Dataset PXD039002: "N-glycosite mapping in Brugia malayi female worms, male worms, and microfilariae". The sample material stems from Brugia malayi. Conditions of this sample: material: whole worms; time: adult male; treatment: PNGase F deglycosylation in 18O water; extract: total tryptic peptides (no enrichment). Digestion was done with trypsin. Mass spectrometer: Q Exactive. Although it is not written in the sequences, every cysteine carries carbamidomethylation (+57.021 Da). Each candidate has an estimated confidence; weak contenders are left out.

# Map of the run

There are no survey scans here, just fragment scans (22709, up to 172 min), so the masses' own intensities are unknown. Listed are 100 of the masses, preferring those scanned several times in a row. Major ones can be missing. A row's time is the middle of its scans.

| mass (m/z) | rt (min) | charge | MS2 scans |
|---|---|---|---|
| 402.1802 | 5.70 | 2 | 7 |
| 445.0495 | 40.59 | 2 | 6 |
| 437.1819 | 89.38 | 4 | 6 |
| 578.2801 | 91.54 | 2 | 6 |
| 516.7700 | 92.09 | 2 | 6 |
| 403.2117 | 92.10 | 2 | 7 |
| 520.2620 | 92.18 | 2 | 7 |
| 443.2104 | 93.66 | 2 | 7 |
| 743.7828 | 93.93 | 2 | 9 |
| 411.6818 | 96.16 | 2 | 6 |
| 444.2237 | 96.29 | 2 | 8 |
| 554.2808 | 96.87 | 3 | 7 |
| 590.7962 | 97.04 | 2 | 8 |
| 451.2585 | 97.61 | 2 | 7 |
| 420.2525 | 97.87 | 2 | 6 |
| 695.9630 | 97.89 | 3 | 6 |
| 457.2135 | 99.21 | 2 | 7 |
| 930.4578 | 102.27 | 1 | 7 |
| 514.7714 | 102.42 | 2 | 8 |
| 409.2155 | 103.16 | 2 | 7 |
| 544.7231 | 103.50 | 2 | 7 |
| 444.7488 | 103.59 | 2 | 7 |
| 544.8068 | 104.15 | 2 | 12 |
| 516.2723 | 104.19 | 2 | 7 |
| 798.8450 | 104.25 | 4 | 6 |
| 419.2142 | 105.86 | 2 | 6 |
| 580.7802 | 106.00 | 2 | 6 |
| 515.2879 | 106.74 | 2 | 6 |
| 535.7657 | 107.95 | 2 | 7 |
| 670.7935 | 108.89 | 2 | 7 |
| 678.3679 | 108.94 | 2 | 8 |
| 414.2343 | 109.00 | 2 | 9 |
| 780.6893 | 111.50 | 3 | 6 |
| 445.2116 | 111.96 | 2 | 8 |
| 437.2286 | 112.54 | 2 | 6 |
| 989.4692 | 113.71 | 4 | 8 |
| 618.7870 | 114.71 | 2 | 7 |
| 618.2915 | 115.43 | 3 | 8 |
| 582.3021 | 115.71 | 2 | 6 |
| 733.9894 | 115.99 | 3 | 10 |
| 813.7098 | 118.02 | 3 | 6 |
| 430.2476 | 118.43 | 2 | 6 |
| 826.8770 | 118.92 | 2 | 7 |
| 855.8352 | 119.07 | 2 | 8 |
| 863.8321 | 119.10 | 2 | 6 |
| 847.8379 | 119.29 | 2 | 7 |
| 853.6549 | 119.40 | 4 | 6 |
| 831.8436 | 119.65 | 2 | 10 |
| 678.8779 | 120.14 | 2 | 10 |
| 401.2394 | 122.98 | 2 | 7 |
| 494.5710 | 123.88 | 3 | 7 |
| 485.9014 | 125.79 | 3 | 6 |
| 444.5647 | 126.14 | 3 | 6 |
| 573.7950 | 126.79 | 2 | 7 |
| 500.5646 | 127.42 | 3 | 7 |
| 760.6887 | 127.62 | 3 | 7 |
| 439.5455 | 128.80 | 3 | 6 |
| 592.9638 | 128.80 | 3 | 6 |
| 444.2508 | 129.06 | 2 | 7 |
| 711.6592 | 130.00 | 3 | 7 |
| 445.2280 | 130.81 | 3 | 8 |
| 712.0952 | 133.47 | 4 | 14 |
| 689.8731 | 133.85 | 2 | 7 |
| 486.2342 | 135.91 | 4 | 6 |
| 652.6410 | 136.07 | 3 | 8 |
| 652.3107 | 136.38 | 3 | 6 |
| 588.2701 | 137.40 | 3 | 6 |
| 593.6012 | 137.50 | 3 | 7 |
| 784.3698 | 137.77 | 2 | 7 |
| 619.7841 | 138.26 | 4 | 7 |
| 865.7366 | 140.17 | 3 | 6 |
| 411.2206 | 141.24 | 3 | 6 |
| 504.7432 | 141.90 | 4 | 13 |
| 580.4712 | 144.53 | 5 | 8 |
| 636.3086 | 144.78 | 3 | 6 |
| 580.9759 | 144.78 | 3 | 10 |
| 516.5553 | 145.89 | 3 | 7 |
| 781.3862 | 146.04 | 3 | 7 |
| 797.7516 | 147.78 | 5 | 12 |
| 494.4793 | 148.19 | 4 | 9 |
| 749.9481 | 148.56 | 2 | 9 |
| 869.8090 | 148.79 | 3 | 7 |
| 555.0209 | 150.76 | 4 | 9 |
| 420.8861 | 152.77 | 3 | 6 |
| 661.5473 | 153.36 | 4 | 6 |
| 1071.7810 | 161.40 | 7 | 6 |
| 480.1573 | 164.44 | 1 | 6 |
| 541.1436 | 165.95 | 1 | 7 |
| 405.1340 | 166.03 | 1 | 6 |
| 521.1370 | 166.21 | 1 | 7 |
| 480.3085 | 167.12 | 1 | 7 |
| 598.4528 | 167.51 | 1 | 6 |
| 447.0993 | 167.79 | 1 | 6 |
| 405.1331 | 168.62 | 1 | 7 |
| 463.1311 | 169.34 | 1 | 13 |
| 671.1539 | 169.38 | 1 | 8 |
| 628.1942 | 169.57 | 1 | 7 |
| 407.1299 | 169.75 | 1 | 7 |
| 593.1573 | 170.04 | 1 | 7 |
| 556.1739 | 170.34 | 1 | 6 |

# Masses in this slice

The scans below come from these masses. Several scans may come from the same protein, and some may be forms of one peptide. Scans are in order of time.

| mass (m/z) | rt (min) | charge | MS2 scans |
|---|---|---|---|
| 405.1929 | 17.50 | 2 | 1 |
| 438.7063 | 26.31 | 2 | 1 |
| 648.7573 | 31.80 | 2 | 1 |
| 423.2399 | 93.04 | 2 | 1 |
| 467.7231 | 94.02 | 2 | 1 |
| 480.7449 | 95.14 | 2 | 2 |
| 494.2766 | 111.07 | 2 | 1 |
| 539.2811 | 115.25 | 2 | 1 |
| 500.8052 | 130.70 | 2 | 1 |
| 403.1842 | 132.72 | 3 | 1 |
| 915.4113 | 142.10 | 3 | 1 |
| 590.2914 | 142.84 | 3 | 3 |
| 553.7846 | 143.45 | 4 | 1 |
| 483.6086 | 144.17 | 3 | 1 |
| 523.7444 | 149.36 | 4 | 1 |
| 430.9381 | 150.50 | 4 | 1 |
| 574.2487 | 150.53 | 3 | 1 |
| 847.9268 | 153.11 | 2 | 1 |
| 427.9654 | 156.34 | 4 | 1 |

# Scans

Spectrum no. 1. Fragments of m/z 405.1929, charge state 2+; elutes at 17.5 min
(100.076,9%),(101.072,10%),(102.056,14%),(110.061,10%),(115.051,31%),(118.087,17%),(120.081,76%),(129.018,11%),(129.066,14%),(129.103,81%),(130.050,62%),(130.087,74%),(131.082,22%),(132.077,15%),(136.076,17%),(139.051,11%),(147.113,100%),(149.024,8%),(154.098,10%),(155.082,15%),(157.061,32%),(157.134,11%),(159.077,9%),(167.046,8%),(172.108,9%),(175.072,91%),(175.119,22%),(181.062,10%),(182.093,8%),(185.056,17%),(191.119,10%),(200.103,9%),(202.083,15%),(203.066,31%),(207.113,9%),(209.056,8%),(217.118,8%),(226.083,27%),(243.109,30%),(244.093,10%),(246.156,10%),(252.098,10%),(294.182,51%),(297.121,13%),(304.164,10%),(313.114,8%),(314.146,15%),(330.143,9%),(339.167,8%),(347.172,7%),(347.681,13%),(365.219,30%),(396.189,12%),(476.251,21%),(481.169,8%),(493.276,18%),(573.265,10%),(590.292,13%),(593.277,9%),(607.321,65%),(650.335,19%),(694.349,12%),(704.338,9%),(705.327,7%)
Interpreted peaks: 147.113 [y(1)] | 294.182 [y(2)] | 365.219 [y(3)] | 493.276 [y(4)] | 607.321 [y(5)] | 304.164 [y(5)^2+] | 694.349 [y(6)] | 347.681 [y(6)^2+] | 203.066 [b(2)] | 129.103 [y(1)-H2O] | 130.087 [y(1)-NH3] | 476.251 [y(4)-NH3] | 590.292 [y(5)-NH3] | 339.167 [y(6)-NH3^2+] | 185.056 [b(2)-H2O] | 175.072 [a(2)] | 396.189 [precursor-H2O^2+] | 172.108 [int(QA-CO)] | 200.103 [int(QA)] | 202.083 [int(SN)] | 243.109 [int(NQ)] | 314.146 [int(NQA)] | 330.143 [int(SNQ)] | 347.172 [int(QAF)] | 101.072 [immonium Q] | 120.081 [immonium F]
Sequence: DSNQAFK, probability 0.99
From: peroxidase (bma-mlt-7, A0A0H5SIB9)

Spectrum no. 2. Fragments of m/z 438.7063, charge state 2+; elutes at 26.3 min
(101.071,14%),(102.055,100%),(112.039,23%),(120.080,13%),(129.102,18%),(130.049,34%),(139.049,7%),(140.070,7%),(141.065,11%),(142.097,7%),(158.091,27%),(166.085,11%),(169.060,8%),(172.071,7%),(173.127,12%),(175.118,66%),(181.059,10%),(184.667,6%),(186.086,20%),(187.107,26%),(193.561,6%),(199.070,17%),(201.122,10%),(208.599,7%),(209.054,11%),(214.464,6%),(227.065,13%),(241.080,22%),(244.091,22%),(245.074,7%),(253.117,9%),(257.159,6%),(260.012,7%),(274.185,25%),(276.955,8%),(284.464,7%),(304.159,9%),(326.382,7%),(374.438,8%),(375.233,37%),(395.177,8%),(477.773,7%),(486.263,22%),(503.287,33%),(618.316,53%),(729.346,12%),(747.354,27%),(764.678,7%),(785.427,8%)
Interpreted peaks: 175.118 [y(1)] | 274.185 [y(2)] | 375.233 [y(3)] | 503.287 [y(4)] | 618.316 [y(5)] | 747.354 [y(6)] | 130.049 [b(1)] | 158.091 [y(1)-NH3] | 257.159 [y(2)-NH3] | 486.263 [y(4)-NH3] | 729.346 [y(6)-H2O] | 241.080 [b(2)-H2O] | 102.055 [a(1)] | 173.127 [int(TV-CO)] | 201.122 [int(TV)] | 227.065 [int(ED-H2O)] | 244.091 [int(DQ)] | 245.074 [int(ED)] | 101.071 [immonium Q]
Sequence: (+42.01)-SEDQTVR, probability 0.99
From: Large ribosomal subunit protein eL33 (bma-rpl-33.2, A0A0J9XS33)

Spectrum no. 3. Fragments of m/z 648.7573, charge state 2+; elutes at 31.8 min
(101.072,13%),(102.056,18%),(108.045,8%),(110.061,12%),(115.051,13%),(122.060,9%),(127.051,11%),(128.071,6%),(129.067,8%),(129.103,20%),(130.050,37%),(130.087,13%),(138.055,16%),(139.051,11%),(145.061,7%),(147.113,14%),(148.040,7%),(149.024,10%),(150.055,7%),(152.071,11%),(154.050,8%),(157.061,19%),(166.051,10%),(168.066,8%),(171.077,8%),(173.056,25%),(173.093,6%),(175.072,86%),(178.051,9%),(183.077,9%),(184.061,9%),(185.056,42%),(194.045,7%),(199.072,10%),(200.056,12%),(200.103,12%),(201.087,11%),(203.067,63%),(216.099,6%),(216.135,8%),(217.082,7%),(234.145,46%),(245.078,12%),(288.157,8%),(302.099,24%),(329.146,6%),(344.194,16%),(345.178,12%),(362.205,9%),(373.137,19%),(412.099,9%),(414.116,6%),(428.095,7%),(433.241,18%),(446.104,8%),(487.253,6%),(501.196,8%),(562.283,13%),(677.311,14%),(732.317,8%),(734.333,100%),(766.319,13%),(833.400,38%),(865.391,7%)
Interpreted peaks: none
Sequence: unassigned

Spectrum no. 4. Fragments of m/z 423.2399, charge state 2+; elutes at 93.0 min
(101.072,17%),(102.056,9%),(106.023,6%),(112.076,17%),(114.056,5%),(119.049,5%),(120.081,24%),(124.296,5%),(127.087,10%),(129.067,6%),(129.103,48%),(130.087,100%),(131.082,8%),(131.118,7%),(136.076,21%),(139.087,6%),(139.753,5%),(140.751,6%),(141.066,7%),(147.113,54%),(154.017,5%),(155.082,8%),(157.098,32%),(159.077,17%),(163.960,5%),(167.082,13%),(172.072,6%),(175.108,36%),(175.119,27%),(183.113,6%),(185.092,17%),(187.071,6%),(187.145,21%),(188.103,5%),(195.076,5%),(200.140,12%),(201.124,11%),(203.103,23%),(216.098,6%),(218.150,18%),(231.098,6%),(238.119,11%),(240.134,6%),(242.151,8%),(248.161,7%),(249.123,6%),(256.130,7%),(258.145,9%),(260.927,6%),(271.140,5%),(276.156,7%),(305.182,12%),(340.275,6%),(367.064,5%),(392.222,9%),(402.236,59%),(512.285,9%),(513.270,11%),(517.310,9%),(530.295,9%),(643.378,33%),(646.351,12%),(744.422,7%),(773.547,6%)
Interpreted peaks: 147.113 [y(1)] | 218.150 [y(2)] | 305.182 [y(3)] | 402.236 [y(4)] | 530.295 [y(5)] | 643.378 [y(6)] | 744.422 [y(7)] | 203.103 [b(2)] | 129.103 [y(1)-H2O] | 130.087 [y(1)-NH3] | 200.140 [y(2)-H2O] | 201.124 [y(2)-NH3] | 512.285 [y(5)-H2O] | 513.270 [y(5)-NH3] | 185.092 [b(2)-H2O] | 175.108 [a(2)] | 131.082 [int(SA-CO)] | 141.066 [int(SA-H2O)] | 159.077 [int(SA)] | 238.119 [int(PSA-H2O)] | 242.151 [int(LQ)] | 256.130 [int(PSA)] | 101.072 [immonium Q]
Sequence: TTLQPSAK, probability 0.99
From: peroxidase (bma-mlt-7, A0A0H5SIB9)

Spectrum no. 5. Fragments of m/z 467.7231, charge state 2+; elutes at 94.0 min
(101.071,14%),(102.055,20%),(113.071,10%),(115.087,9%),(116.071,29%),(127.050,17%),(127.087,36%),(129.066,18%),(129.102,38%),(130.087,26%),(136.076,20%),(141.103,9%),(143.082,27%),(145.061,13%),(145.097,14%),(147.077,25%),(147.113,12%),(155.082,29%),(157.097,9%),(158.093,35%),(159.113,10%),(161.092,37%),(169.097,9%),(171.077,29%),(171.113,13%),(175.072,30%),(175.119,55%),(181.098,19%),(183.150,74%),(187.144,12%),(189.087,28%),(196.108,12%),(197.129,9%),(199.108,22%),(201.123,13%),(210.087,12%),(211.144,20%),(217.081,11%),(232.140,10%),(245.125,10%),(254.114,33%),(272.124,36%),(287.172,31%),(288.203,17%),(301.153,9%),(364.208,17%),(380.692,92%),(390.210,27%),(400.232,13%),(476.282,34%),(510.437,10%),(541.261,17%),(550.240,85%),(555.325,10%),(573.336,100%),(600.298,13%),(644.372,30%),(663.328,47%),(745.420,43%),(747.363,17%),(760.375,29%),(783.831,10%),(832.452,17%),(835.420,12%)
Interpreted peaks: 175.119 [y(1)] | 232.140 [y(2)] | 390.210 [y(4)] | 550.240 [y(5)] | 663.328 [y(6)] | 760.375 [y(7)] | 380.692 [y(7)^2+] | 175.072 [b(2)] | 272.124 [b(3)] | 158.093 [y(1)-NH3] | 254.114 [b(3)-H2O] | 147.077 [a(2)]
Sequence: SSPICGTGR, probability 0.99
From: peroxidase (bma-mlt-7, A0A0H5SIB9)

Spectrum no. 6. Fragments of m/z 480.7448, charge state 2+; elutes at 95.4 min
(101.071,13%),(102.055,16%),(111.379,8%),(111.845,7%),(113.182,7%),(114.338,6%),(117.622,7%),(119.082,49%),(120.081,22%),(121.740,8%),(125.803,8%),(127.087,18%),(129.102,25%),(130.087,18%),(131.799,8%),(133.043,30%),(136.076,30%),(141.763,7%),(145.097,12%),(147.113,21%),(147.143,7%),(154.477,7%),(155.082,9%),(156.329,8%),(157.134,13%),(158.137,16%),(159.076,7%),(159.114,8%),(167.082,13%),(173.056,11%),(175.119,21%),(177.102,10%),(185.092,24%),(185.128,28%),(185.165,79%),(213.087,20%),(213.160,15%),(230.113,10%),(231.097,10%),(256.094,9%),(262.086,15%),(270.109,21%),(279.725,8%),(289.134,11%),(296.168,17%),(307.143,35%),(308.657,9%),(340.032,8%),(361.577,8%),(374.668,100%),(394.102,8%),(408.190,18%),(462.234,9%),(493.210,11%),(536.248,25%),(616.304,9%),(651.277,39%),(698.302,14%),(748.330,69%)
Interpreted peaks: 147.113 [y(1)] | 307.143 [y(2)] | 408.190 [y(3)] | 536.248 [y(5)] | 651.277 [y(6)] | 748.330 [y(7)] | 374.668 [y(7)^2+] | 213.160 [b(2)] | 129.102 [y(1)-H2O] | 130.087 [y(1)-NH3] | 289.134 [y(2)-H2O] | 185.165 [a(2)] | 230.113 [int(GAT)] | 270.109 [int(PDG)] | 133.043 [immonium C(cam)]
Sequence: LVPDGATCK, probability 0.99
From: Large ribosomal subunit protein uL16 (bma-rpl-10.2, A0A0J9XX34)

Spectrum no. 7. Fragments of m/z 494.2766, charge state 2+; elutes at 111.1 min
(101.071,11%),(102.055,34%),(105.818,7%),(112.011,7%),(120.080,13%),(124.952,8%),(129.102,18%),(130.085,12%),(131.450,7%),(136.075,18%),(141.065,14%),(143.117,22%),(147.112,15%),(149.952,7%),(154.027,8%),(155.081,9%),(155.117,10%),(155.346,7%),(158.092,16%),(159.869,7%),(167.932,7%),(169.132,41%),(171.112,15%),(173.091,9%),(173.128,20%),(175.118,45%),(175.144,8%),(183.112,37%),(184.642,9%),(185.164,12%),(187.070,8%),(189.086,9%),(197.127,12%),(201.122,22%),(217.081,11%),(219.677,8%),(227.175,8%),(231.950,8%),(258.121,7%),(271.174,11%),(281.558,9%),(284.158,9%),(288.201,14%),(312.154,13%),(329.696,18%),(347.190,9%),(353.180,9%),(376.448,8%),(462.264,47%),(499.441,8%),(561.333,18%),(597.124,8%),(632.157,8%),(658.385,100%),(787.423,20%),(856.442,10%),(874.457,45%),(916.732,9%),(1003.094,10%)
Interpreted peaks: 175.118 [y(1)] | 288.201 [y(2)] | 462.264 [y(4)] | 561.333 [y(5)] | 658.385 [y(6)] | 329.696 [y(6)^2+] | 787.423 [y(7)] | 874.457 [y(8)] | 201.122 [b(2)] | 158.092 [y(1)-NH3] | 271.174 [y(2)-NH3] | 856.442 [y(8)-H2O] | 183.112 [b(2)-H2O] | 312.154 [b(3)-H2O] | 173.128 [a(2)] | 169.132 [int(PV-CO)] | 189.086 [int(SE-CO)] | 197.127 [int(PV)] | 217.081 [int(SE)] | 284.158 [int(PVS)] | 102.055 [immonium E]
Sequence: ISEPVSSIR, probability 0.99
From: peroxidase (bma-mlt-7, A0A0H5SIB9)

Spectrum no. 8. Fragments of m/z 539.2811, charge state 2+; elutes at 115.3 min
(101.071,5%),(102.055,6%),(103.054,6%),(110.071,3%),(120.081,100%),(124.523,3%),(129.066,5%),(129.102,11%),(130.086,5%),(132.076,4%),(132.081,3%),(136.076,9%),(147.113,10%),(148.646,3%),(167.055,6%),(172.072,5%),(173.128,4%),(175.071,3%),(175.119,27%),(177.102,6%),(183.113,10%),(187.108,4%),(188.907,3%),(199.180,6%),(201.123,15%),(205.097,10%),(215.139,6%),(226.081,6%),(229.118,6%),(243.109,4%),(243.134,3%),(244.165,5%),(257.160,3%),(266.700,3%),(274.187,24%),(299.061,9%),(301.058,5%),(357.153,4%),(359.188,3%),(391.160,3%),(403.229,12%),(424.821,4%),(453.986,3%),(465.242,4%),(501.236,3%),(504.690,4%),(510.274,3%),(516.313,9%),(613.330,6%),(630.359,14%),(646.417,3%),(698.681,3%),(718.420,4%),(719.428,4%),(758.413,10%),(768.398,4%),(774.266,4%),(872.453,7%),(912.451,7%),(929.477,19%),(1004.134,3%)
Interpreted peaks: 175.119 [y(1)] | 274.187 [y(2)] | 403.229 [y(3)] | 516.313 [y(4)] | 630.359 [y(5)] | 758.413 [y(6)] | 872.453 [y(7)] | 929.477 [y(8)] | 465.242 [y(8)^2+] | 205.097 [b(2)] | 257.160 [y(2)-NH3] | 613.330 [y(5)-NH3] | 912.451 [y(8)-NH3] | 177.102 [a(2)] | 172.072 [int(GN)] | 201.123 [int(EV-CO)] | 215.139 [int(LE-CO)] | 229.118 [int(EV)] | 243.109 [int(NQ)] | 243.134 [int(LE)] | 357.153 [int(NQN)] | 101.071 [immonium Q] | 102.055 [immonium E] | 120.081 [immonium F]
Sequence: FGNQNLEVR with an M+1 precursor, probability 0.99
From: Persulfide dioxygenase ETHE1, mitochondrial (bma-ethe-1, A0A0K0J6E1)

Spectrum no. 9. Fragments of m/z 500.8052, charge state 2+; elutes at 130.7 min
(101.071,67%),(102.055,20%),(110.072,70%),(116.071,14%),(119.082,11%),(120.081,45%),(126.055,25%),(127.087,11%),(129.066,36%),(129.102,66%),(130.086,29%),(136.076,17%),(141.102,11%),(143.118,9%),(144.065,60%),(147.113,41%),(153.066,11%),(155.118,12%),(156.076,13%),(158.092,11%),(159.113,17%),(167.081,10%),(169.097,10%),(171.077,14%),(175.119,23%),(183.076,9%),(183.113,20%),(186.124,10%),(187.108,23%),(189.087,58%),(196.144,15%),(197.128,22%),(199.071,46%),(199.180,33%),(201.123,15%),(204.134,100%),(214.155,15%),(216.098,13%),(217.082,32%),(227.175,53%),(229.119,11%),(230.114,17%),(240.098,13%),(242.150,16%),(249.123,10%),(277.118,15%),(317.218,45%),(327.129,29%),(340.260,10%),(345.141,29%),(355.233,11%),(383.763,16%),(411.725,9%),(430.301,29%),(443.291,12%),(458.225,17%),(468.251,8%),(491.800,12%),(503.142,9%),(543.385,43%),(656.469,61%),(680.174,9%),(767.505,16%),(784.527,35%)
Interpreted peaks: 147.113 [y(1)] | 204.134 [y(2)] | 317.218 [y(3)] | 430.301 [y(4)] | 543.385 [y(5)] | 656.469 [y(6)] | 784.527 [y(7)] | 443.291 [y(8)^2+] | 217.082 [b(2)] | 345.141 [b(3)] | 458.225 [b(4)] | 129.102 [y(1)-H2O] | 130.086 [y(1)-NH3] | 186.124 [y(2)-H2O] | 187.108 [y(2)-NH3] | 767.505 [y(7)-NH3] | 199.071 [b(2)-H2O] | 327.129 [b(3)-H2O] | 189.087 [a(2)] | 491.800 [precursor-H2O^2+] | 199.180 [int(IL-CO)] | 214.155 [int(QI-CO)] | 227.175 [int(IL)] | 230.114 [int(TQ)] | 242.150 [int(QI)] | 340.260 [int(ILL)] | 355.233 [int(QIL)] | 101.071 [immonium Q]
Sequence: DTQILLIGK, probability 0.99
From: Aminopeptidase ZK353.6 in chromosome III, putative (bma-lap-1, A0A0J9XW25)

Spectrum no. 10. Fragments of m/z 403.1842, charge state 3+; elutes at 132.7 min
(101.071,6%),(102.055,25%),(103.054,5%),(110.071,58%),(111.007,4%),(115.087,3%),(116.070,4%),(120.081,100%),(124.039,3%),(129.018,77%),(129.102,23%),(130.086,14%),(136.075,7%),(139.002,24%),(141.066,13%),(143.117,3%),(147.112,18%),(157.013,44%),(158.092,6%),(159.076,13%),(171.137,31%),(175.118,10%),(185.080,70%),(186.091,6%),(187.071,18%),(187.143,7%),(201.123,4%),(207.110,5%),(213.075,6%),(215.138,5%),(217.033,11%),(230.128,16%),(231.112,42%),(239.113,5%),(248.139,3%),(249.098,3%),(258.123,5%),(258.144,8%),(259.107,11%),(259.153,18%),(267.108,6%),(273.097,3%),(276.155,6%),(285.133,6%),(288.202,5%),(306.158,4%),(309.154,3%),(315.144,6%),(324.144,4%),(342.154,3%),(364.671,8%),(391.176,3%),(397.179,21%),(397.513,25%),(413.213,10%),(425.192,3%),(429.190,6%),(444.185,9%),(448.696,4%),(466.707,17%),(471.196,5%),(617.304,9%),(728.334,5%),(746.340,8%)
Interpreted peaks: 147.112 [y(1)] | 276.155 [y(2)] | 413.213 [y(3)] | 207.110 [y(3)^2+] | 617.304 [y(5)] | 309.154 [y(5)^2+] | 746.340 [y(6)] | 129.102 [y(1)-H2O] | 130.086 [y(1)-NH3] | 258.144 [y(2)-H2O] | 728.334 [y(6)-H2O] | 364.671 [y(6)-H2O^2+] | 429.190 [y(7)-H2O^2+] | 258.123 [b(2)-H2O] | 259.107 [b(2)-NH3] | 315.144 [b(3)-H2O] | 444.185 [b(4)-H2O] | 101.071 [a(1)] | 248.139 [a(2)] | 397.179 [precursor-H2O^3+] | 397.513 [precursor-NH3^3+] | 342.154 [int(GFH)] | 471.196 [int(EGFH)] | 102.055 [immonium E] | 110.071 [immonium H] | 120.081 [immonium F]
Sequence: QFGEEGFHEK, probability 0.99
From: BMA-PXL-1, isoform d (Bma-pxl-1, A0A0K0J619)

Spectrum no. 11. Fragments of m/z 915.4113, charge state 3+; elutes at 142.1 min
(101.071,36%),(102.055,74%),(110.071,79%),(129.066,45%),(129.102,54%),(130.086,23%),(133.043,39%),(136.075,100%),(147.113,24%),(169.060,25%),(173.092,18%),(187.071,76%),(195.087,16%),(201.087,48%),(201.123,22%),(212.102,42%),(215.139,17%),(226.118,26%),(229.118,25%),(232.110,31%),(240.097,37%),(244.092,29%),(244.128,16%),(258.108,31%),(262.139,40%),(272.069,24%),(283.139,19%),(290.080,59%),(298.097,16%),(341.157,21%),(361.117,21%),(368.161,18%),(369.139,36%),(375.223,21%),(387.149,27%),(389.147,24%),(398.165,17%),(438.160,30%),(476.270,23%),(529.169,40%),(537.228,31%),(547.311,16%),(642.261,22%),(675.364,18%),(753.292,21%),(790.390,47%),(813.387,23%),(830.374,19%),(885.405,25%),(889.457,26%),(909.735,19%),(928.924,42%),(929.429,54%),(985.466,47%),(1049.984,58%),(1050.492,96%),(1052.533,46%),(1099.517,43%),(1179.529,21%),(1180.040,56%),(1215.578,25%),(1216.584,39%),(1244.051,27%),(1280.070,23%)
Interpreted peaks: 147.113 [y(1)] | 262.139 [y(2)] | 375.223 [y(3)] | 476.270 [y(4)] | 547.311 [y(5)] | 675.364 [y(6)] | 790.390 [y(7)] | 889.457 [y(8)] | 1052.533 [y(9)] | 1215.578 [y(10)] | 813.387 [y(13)^2+] | 885.405 [y(15)^2+] | 928.924 [y(16)^2+] | 985.466 [y(17)^2+] | 1049.984 [y(18)^2+] | 1099.517 [y(19)^2+] | 1179.529 [y(20)^2+] | 1244.051 [y(21)^2+] | 187.071 [b(2)] | 258.108 [b(3)] | 387.149 [b(4)] | 129.102 [y(1)-H2O] | 130.086 [y(1)-NH3] | 244.128 [y(2)-H2O] | 169.060 [b(2)-H2O] | 240.097 [b(3)-H2O] | 369.139 [b(4)-H2O] | 529.169 [b(5)-H2O] | 102.055 [a(1)] | 909.735 [precursor-NH3^3+] | 129.066 [int(GA)] | 173.092 [int(AT)] | 195.087 [int(GH)] | 201.087 [int(AE)] | 201.123 [int(LS)] | 215.139 [int(TL)] | 229.118 [int(VE)] | 244.092 [int(DQ)] | 272.069 [int(EC-H2O)] | 290.080 [int(EC)] | 298.097 [int(HC)] | 361.117 [int(AEC)] | 389.147 [int(ECV)] | 101.071 [immonium Q] | 110.071 [immonium H] | 133.043 [immonium C(cam)] | 136.075 [immonium Y] | 929.429 [y(16)^2+ isotope] | 1050.492 [y(18)^2+ isotope] | 1180.040 [y(20)^2+ isotope]
Sequence: EGAECVELSSGHCLYYVDQATLDK, probability 0.99
From: protein-histidine N-methyltransferase (Bm10832, A0A0K0IPP0)

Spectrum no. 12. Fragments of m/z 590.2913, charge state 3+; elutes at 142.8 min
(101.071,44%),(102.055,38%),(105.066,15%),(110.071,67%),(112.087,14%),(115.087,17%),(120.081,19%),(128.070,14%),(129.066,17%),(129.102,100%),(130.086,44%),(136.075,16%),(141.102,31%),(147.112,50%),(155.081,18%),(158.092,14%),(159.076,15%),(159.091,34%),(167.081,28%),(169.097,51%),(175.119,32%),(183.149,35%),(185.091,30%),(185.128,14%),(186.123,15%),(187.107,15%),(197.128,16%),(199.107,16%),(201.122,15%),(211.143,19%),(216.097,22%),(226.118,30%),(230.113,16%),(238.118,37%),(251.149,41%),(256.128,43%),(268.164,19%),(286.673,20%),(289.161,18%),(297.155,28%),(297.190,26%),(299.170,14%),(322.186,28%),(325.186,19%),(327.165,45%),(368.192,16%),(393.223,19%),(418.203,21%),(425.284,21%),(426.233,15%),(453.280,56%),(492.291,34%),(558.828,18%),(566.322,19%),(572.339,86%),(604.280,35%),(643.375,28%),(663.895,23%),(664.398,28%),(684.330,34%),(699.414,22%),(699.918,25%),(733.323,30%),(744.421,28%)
Interpreted peaks: 175.119 [y(1)] | 289.161 [y(2)] | 418.203 [y(3)] | 604.280 [y(4)] | 733.323 [y(5)] | 251.149 [b(2)] | 322.186 [b(3)] | 393.223 [b(4)] | 492.291 [b(5)] | 158.092 [y(1)-NH3] | 102.055 [immonium E] | 110.071 [immonium H] | 112.087 [immonium R-NH3] | 159.091 [immonium W]
Sequence: LHAAVLTNSEEWENR, probability 0.99
From: Aminopeptidase ZK353.6 in chromosome III, putative (bma-lap-1, A0A0J9XW25)
Further peaks fit a co-eluting peptide: KGPAVPAKPAQAPLASQTAPSAAVK (4+, m/z 589.84): 147.112 [y(1)] | 186.123 [b(2)] | 453.280 [b(5)] | 572.339 [y(6)] | 643.375 [y(7)] | 744.421 [y(8)]

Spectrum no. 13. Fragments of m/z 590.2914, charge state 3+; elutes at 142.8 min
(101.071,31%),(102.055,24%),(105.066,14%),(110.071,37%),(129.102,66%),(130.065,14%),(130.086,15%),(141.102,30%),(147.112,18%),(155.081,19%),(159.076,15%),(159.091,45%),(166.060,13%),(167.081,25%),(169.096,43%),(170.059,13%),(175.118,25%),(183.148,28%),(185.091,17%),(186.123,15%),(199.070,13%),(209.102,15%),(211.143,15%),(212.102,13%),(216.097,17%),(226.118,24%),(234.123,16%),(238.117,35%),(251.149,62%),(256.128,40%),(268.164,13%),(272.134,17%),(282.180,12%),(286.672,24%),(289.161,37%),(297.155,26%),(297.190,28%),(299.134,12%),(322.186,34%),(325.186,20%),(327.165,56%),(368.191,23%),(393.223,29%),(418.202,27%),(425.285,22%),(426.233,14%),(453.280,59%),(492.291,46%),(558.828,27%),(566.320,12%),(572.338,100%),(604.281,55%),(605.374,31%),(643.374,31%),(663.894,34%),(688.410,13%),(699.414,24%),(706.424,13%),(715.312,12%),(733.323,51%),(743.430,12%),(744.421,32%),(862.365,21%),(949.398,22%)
Same precursor as scan 12 and at about the same time. Shared peaks include that scan's b(3), b(4), b(5), y(1), y(2), y(3), y(4) and y(5).
Interpreted peaks: 175.118 [y(1)] | 289.161 [y(2)] | 418.202 [y(3)] | 604.281 [y(4)] | 733.323 [y(5)] | 862.365 [y(6)] | 949.398 [y(7)] | 251.149 [b(2)] | 322.186 [b(3)] | 393.223 [b(4)] | 492.291 [b(5)] | 605.374 [b(6)] | 706.424 [b(7)] | 272.134 [y(2)-NH3] | 715.312 [y(5)-H2O] | 688.410 [b(7)-H2O] | 102.055 [immonium E] | 110.071 [immonium H] | 159.091 [immonium W]
Sequence: LHAAVLTNSEEWENR, probability 0.99
From: Aminopeptidase ZK353.6 in chromosome III, putative (bma-lap-1, A0A0J9XW25)
Further peaks fit a co-eluting peptide: KGPAVPAKPAQAPLASQTAPSAAVK (4+, m/z 589.84): 147.112 [y(1)] | 186.123 [b(2)] | 453.280 [b(5)] | 572.338 [y(6)] | 643.374 [y(7)] | 744.421 [y(8)]

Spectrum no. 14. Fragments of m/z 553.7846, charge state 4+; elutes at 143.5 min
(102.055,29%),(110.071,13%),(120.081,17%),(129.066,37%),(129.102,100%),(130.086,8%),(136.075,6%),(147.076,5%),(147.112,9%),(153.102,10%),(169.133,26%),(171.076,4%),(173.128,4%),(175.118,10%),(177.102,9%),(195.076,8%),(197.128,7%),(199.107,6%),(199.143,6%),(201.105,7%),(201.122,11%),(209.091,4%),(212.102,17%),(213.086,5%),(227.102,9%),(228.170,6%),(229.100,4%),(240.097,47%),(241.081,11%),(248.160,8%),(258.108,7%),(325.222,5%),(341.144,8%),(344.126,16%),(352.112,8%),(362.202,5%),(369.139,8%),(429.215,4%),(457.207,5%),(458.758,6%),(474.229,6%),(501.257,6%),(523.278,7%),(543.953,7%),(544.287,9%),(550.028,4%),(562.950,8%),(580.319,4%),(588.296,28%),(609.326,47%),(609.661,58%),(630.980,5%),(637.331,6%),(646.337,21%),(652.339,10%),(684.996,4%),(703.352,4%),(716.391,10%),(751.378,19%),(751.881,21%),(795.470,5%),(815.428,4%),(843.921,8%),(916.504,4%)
Interpreted peaks: 147.112 [y(1)] | 248.160 [y(2)] | 362.202 [y(3)] | 588.296 [y(5)] | 716.391 [y(6)] | 916.504 [y(8)] | 458.758 [y(8)^2+] | 523.278 [y(9)^2+] | 637.331 [y(11)^2+] | 751.378 [y(13)^2+] | 501.257 [y(13)^3+] | 815.428 [y(14)^2+] | 543.953 [y(14)^3+] | 609.326 [y(16)^3+] | 652.339 [y(17)^3+] | 258.108 [b(2)] | 129.102 [y(1)-H2O] | 130.086 [y(1)-NH3] | 240.097 [b(2)-H2O] | 241.081 [b(2)-NH3] | 369.139 [b(3)-H2O] | 102.055 [a(1)] | 325.222 [int(PVK)] | 341.144 [int(PEN)] | 344.126 [int(PMD)] | 457.207 [int(PMDL)] | 544.287 [y(14)^3+ isotope] | 609.661 [y(16)^3+ isotope] | 751.881 [y(13)^2+ isotope]
Sequence: EQEPVKPMDLETVKPENTK, probability 0.99
From: BMA-ERFA-3 (bma-erfa-3, A0A0H5SCL8)

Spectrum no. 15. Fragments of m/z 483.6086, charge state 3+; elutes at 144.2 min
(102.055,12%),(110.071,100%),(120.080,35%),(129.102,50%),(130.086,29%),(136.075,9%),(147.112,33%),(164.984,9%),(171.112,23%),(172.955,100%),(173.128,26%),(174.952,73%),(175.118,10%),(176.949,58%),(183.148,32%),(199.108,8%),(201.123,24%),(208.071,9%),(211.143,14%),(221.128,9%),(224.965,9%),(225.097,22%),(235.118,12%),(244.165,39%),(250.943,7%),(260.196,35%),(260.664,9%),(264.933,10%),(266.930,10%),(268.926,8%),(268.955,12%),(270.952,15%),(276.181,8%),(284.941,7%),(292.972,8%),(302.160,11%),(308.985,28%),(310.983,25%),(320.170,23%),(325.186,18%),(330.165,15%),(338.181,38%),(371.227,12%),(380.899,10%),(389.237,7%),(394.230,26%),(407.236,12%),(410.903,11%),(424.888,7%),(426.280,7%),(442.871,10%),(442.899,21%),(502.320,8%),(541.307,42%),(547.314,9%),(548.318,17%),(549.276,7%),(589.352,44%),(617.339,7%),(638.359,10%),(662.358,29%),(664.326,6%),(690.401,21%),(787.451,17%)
Interpreted peaks: 147.112 [y(1)] | 260.196 [y(2)] | 389.237 [y(3)] | 502.320 [y(4)] | 589.352 [y(5)] | 690.401 [y(6)] | 787.451 [y(7)] | 394.230 [y(7)^2+] | 201.123 [b(2)] | 338.181 [b(3)] | 548.318 [b(5)] | 662.358 [b(6)] | 129.102 [y(1)-H2O] | 130.086 [y(1)-NH3] | 371.227 [y(3)-H2O] | 547.314 [y(10)-H2O^2+] | 320.170 [b(3)-H2O] | 173.128 [a(2)] | 325.186 [int(PIN)] | 330.165 [int(SLE)] | 102.055 [immonium E] | 110.071 [immonium H]
Sequence: LSHPINPTSLELK, probability 0.99
From: Bm3018 (Bm3018, A0A0H5SH68)

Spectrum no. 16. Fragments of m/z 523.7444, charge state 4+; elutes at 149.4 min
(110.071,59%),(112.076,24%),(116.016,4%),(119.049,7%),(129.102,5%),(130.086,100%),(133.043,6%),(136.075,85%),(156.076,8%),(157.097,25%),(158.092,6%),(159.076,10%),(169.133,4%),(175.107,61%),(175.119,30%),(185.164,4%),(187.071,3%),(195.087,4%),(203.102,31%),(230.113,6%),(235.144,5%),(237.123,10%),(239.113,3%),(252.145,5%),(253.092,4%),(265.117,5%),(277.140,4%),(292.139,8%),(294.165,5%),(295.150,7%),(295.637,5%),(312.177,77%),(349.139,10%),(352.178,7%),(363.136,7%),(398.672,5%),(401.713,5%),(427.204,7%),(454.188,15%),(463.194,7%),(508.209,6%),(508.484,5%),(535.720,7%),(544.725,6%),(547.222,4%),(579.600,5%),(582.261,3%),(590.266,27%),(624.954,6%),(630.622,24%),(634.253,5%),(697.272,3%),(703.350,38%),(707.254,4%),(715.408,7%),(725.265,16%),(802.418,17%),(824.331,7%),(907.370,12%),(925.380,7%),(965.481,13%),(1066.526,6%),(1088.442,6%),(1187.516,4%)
Interpreted peaks: 175.119 [y(1)] | 312.177 [y(2)] | 427.204 [y(3)] | 590.266 [y(4)] | 295.637 [y(4)^2+] | 703.350 [y(5)] | 352.178 [y(5)^2+] | 802.418 [y(6)] | 401.713 [y(6)^2+] | 965.481 [y(7)] | 1066.526 [y(8)] | 630.622 [y(16)^3+] | 203.102 [b(2)] | 158.092 [y(1)-NH3] | 294.165 [y(2)-H2O] | 295.150 [y(2)-NH3] | 175.107 [a(2)] | 195.087 [int(GH)] | 237.123 [int(TY-CO)] | 239.113 [int(HT)] | 253.092 [int(DH)] | 265.117 [int(TY)] | 292.139 [int(PGH)] | 110.071 [immonium H] | 133.043 [immonium C(cam)] | 136.075 [immonium Y]
Sequence: TTPGHTDGCVTYVLYDHR, probability 0.99
From: Persulfide dioxygenase ETHE1, mitochondrial (bma-ethe-1, A0A0K0J6E1)

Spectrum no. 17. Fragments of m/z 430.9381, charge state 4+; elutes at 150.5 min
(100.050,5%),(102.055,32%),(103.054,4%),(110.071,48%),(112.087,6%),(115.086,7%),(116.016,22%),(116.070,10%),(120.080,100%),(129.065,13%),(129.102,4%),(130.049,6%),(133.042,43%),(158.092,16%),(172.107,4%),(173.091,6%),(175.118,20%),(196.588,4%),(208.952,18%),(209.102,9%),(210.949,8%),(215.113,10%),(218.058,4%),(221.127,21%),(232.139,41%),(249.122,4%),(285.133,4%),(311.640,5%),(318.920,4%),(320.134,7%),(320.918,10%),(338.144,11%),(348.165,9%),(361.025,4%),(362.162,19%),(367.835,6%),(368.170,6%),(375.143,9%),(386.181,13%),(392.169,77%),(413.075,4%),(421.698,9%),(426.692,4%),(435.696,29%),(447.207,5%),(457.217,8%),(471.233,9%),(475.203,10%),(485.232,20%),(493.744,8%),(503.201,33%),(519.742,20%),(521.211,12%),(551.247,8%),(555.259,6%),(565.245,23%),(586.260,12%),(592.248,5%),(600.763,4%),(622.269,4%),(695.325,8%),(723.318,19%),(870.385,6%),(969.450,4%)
Interpreted peaks: 175.118 [y(1)] | 232.139 [y(2)] | 392.169 [y(3)] | 196.588 [y(3)^2+] | 521.211 [y(4)] | 592.248 [y(5)] | 249.122 [b(2)] | 386.181 [b(3)] | 457.217 [b(4)] | 586.260 [b(5)] | 723.318 [b(6)] | 362.162 [b(6)^2+] | 870.385 [b(7)] | 435.696 [b(7)^2+] | 969.450 [b(8)] | 485.232 [b(8)^2+] | 565.245 [b(9)^2+] | 600.763 [b(10)^2+] | 158.092 [y(1)-NH3] | 215.113 [y(2)-NH3] | 375.143 [y(3)-NH3] | 503.201 [y(4)-H2O] | 368.170 [b(3)-H2O] | 426.692 [b(7)-H2O^2+] | 221.127 [a(2)] | 695.325 [a(6)] | 209.102 [int(HA)] | 218.058 [int(CG)] | 285.133 [int(FH)] | 320.134 [int(HAE-H2O)] | 338.144 [int(HAE)] | 475.203 [int(HAEH)] | 102.055 [immonium E] | 110.071 [immonium H] | 112.087 [immonium R-NH3] | 120.080 [immonium F] | 133.042 [immonium C(cam)]
Sequence: TFHAEHFVCAECGR, probability 0.99
From: BMA-PXL-1, isoform d (Bma-pxl-1, A0A0K0J619)

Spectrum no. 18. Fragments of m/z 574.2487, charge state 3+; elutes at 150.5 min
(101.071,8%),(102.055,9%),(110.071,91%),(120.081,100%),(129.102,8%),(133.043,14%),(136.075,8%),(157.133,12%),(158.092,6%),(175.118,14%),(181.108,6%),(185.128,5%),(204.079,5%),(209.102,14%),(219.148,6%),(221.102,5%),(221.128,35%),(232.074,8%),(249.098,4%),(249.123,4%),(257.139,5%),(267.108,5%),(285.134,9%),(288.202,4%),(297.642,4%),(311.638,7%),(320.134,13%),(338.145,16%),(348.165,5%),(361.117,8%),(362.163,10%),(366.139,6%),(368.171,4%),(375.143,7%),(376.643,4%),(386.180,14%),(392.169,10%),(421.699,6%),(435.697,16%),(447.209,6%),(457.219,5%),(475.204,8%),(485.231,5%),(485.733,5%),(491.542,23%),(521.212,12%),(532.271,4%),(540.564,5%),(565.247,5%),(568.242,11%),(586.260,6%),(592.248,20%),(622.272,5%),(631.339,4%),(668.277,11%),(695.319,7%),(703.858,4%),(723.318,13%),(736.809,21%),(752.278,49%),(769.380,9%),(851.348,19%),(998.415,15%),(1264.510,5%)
The same neutral mass as scan 17, at another charge and at about the same time. Shared peaks include scan 17's b(6)^2+, b(7)^2+, b(8)^2+, b(9)^2+, y(1), y(3), y(4) and y(5).
Interpreted peaks: 175.118 [y(1)] | 392.169 [y(3)] | 521.212 [y(4)] | 592.248 [y(5)] | 752.278 [y(6)] | 376.643 [y(6)^2+] | 851.348 [y(7)] | 998.415 [y(8)] | 568.242 [y(9)^2+] | 1264.510 [y(10)] | 668.277 [y(11)^2+] | 736.809 [y(12)^2+] | 491.542 [y(12)^3+] | 540.564 [y(13)^3+] | 249.123 [b(2)] | 386.180 [b(3)] | 457.219 [b(4)] | 586.260 [b(5)] | 723.318 [b(6)] | 362.163 [b(6)^2+] | 435.697 [b(7)^2+] | 485.231 [b(8)^2+] | 565.247 [b(9)^2+] | 158.092 [y(1)-NH3] | 375.143 [y(3)-NH3] | 368.171 [b(3)-H2O] | 221.128 [a(2)] | 695.319 [a(6)] | 181.108 [int(HA-CO)] | 204.079 [int(CA-CO)] | 209.102 [int(HA)] | 232.074 [int(CA)] | 249.098 [int(EH-H2O)] | 257.139 [int(FH-CO)] | 267.108 [int(EH)] | 285.134 [int(FH)] | 320.134 [int(HAE-H2O)] | 338.145 [int(HAE)] | 361.117 [int(CAE)] | 475.204 [int(HAEH)] | 102.055 [immonium E] | 110.071 [immonium H] | 120.081 [immonium F] | 133.043 [immonium C(cam)] | 485.733 [b(8)^2+ isotope]
Sequence: TFHAEHFVCAECGR, probability 0.99
From: BMA-PXL-1, isoform d (Bma-pxl-1, A0A0K0J619)

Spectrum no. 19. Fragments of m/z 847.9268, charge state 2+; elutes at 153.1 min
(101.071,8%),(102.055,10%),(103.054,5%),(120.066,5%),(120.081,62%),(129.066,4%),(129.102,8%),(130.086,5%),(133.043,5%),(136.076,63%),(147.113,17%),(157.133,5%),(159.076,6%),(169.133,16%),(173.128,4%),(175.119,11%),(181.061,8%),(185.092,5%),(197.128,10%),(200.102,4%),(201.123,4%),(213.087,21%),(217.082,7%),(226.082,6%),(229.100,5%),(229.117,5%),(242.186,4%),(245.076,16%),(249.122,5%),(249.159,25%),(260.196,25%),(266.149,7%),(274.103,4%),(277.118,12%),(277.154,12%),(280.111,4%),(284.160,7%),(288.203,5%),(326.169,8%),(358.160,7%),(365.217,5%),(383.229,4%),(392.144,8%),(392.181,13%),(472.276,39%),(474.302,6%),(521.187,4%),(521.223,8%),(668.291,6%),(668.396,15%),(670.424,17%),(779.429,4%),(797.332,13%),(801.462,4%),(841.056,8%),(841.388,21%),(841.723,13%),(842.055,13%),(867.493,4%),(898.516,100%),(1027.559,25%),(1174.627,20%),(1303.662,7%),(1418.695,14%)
Interpreted peaks: 175.119 [y(1)] | 288.203 [y(2)] | 474.302 [y(4)] | 670.424 [y(6)] | 801.462 [y(7)] | 898.516 [y(8)] | 1027.559 [y(9)] | 1174.627 [y(10)] | 1303.662 [y(11)] | 1418.695 [y(12)] | 277.154 [b(2)] | 392.181 [b(3)] | 521.223 [b(4)] | 668.291 [b(5)] | 797.332 [b(6)] | 249.159 [a(2)] | 169.133 [int(PV-CO)] | 197.128 [int(PV)] | 201.123 [int(LD-CO)] | 217.082 [int(DE-CO)] | 229.100 [int(PM)] | 229.117 [int(LD)] | 245.076 [int(DE)] | 249.122 [int(EF-CO)] | 266.149 [int(PVS-H2O)] | 277.118 [int(EF)] | 284.160 [int(PVS)] | 358.160 [int(LDE)] | 383.229 [int(PVSV)] | 392.144 [int(DEF)] | 521.187 [int(DEFE)] | 102.055 [immonium E] | 120.081 [immonium F] | 136.076 [immonium Y]
Sequence: YLDEFEPMPVSVLR, probability 0.99
From: Glycerol-3-phosphate dehydrogenase (Bm6013, A0A4E9FJV0)

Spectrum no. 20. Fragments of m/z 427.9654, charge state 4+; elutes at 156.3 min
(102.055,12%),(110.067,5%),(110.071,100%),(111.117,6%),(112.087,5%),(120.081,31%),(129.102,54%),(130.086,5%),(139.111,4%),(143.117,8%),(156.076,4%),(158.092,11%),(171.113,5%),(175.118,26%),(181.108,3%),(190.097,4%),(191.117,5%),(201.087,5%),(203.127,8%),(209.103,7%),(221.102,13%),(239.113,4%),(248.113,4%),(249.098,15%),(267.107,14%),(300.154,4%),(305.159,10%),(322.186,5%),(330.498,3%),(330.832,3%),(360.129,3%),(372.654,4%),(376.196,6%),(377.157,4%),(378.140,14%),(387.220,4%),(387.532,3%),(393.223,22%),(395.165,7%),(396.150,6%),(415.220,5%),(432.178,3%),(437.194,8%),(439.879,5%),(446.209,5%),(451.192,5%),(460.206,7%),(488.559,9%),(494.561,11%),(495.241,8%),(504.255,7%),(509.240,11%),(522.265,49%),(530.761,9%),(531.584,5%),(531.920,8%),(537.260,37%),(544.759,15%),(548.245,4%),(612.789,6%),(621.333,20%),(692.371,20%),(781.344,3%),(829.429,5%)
Interpreted peaks: 175.118 [y(1)] | 322.186 [y(2)] | 393.223 [y(3)] | 522.265 [y(4)] | 621.333 [y(5)] | 692.371 [y(6)] | 829.429 [y(7)] | 415.220 [y(7)^2+] | 612.789 [y(10)^2+] | 494.561 [y(12)^3+] | 537.260 [y(13)^3+] | 509.240 [b(8)^2+] | 544.759 [b(9)^2+] | 158.092 [y(1)-NH3] | 305.159 [y(2)-NH3] | 504.255 [y(4)-H2O] | 143.117 [int(AV-CO)] | 171.113 [int(AV)] | 181.108 [int(HA-CO)] | 201.087 [int(EA)] | 209.103 [int(HA)] | 239.113 [int(HE-CO)] | 249.098 [int(HE-H2O)] | 267.107 [int(HE)] | 300.154 [int(AVE)] | 377.157 [int(EQH-H2O)] | 378.140 [int(HEE-H2O)] | 395.165 [int(EQH)] | 396.150 [int(HEE)] | 102.055 [immonium E] | 110.071 [immonium H] | 112.087 [immonium R-NH3] | 120.081 [immonium F]
Sequence: VKEQHEEHAVEAFR, probability 0.99
From: Large ribosomal subunit protein uL16 (bma-rpl-10.2, A0A0J9XX34)

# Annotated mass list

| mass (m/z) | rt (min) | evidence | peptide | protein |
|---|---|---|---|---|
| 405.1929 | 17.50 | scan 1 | DSNQAFK | bma-mlt-7 |
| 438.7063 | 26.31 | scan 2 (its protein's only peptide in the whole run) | (+42.01)-SEDQTVR | bma-rpl-33.2 (rests on one peptide) |
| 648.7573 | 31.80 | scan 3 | no label | - |
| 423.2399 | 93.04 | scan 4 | TTLQPSAK | bma-mlt-7 |
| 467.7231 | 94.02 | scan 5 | SSPICGTGR | bma-mlt-7 |
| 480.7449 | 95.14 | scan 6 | LVPDGATCK | bma-rpl-10.2 |
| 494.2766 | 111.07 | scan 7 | ISEPVSSIR | bma-mlt-7 |
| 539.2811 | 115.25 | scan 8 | FGNQNLEVR with an M+1 precursor | bma-ethe-1 |
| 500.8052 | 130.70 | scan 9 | DTQILLIGK | bma-lap-1 |
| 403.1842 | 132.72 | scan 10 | QFGEEGFHEK | Bma-pxl-1 |
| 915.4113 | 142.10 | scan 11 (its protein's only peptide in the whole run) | EGAECVELSSGHCLYYVDQATLDK | protein-histidine N-methyltransferase (A0A0K0IPP0) (rests on one peptide) |
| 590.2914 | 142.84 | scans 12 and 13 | LHAAVLTNSEEWENR | bma-lap-1 |
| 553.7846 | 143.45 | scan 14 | EQEPVKPMDLETVKPENTK | bma-erfa-3 |
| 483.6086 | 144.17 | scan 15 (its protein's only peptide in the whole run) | LSHPINPTSLELK | Bm3018 (A0A0H5SH68) (rests on one peptide) |
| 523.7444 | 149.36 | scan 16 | TTPGHTDGCVTYVLYDHR | bma-ethe-1 |
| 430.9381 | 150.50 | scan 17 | TFHAEHFVCAECGR | Bma-pxl-1 |
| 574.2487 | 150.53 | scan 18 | TFHAEHFVCAECGR | Bma-pxl-1 |
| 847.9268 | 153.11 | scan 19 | YLDEFEPMPVSVLR | Glycerol-3-phosphate dehydrogenase (A0A4E9FJV0) |
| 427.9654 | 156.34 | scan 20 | VKEQHEEHAVEAFR | bma-rpl-10.2 |

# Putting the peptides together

- Scans 1, 4, 5 and 7: 4 peptides of peroxidase (bma-mlt-7, A0A0H5SIB9). These scans cover residues 208-216, 259-266, 286-292 and 302-310 of its 710 residues.
- Scans 6 and 20: 2 peptides of Large ribosomal subunit protein uL16 (bma-rpl-10.2, A0A0J9XX34). These scans cover residues 140-153 and 190-198 of its 214 residues.
- Scans 8 and 16: 2 peptides of Persulfide dioxygenase ETHE1, mitochondrial (bma-ethe-1, A0A0K0J6E1). These scans cover residues 104-130 of its 242 residues.
- Scans 9, 12 and 13: 2 peptides of Aminopeptidase ZK353.6 in chromosome III, putative (bma-lap-1, A0A0J9XW25). These scans cover residues 41-49 and 404-418 of its 523 residues.
- Scans 10, 17 and 18: 2 peptides of BMA-PXL-1, isoform d (Bma-pxl-1, A0A0K0J619). These scans cover residues 246-269 of its 402 residues.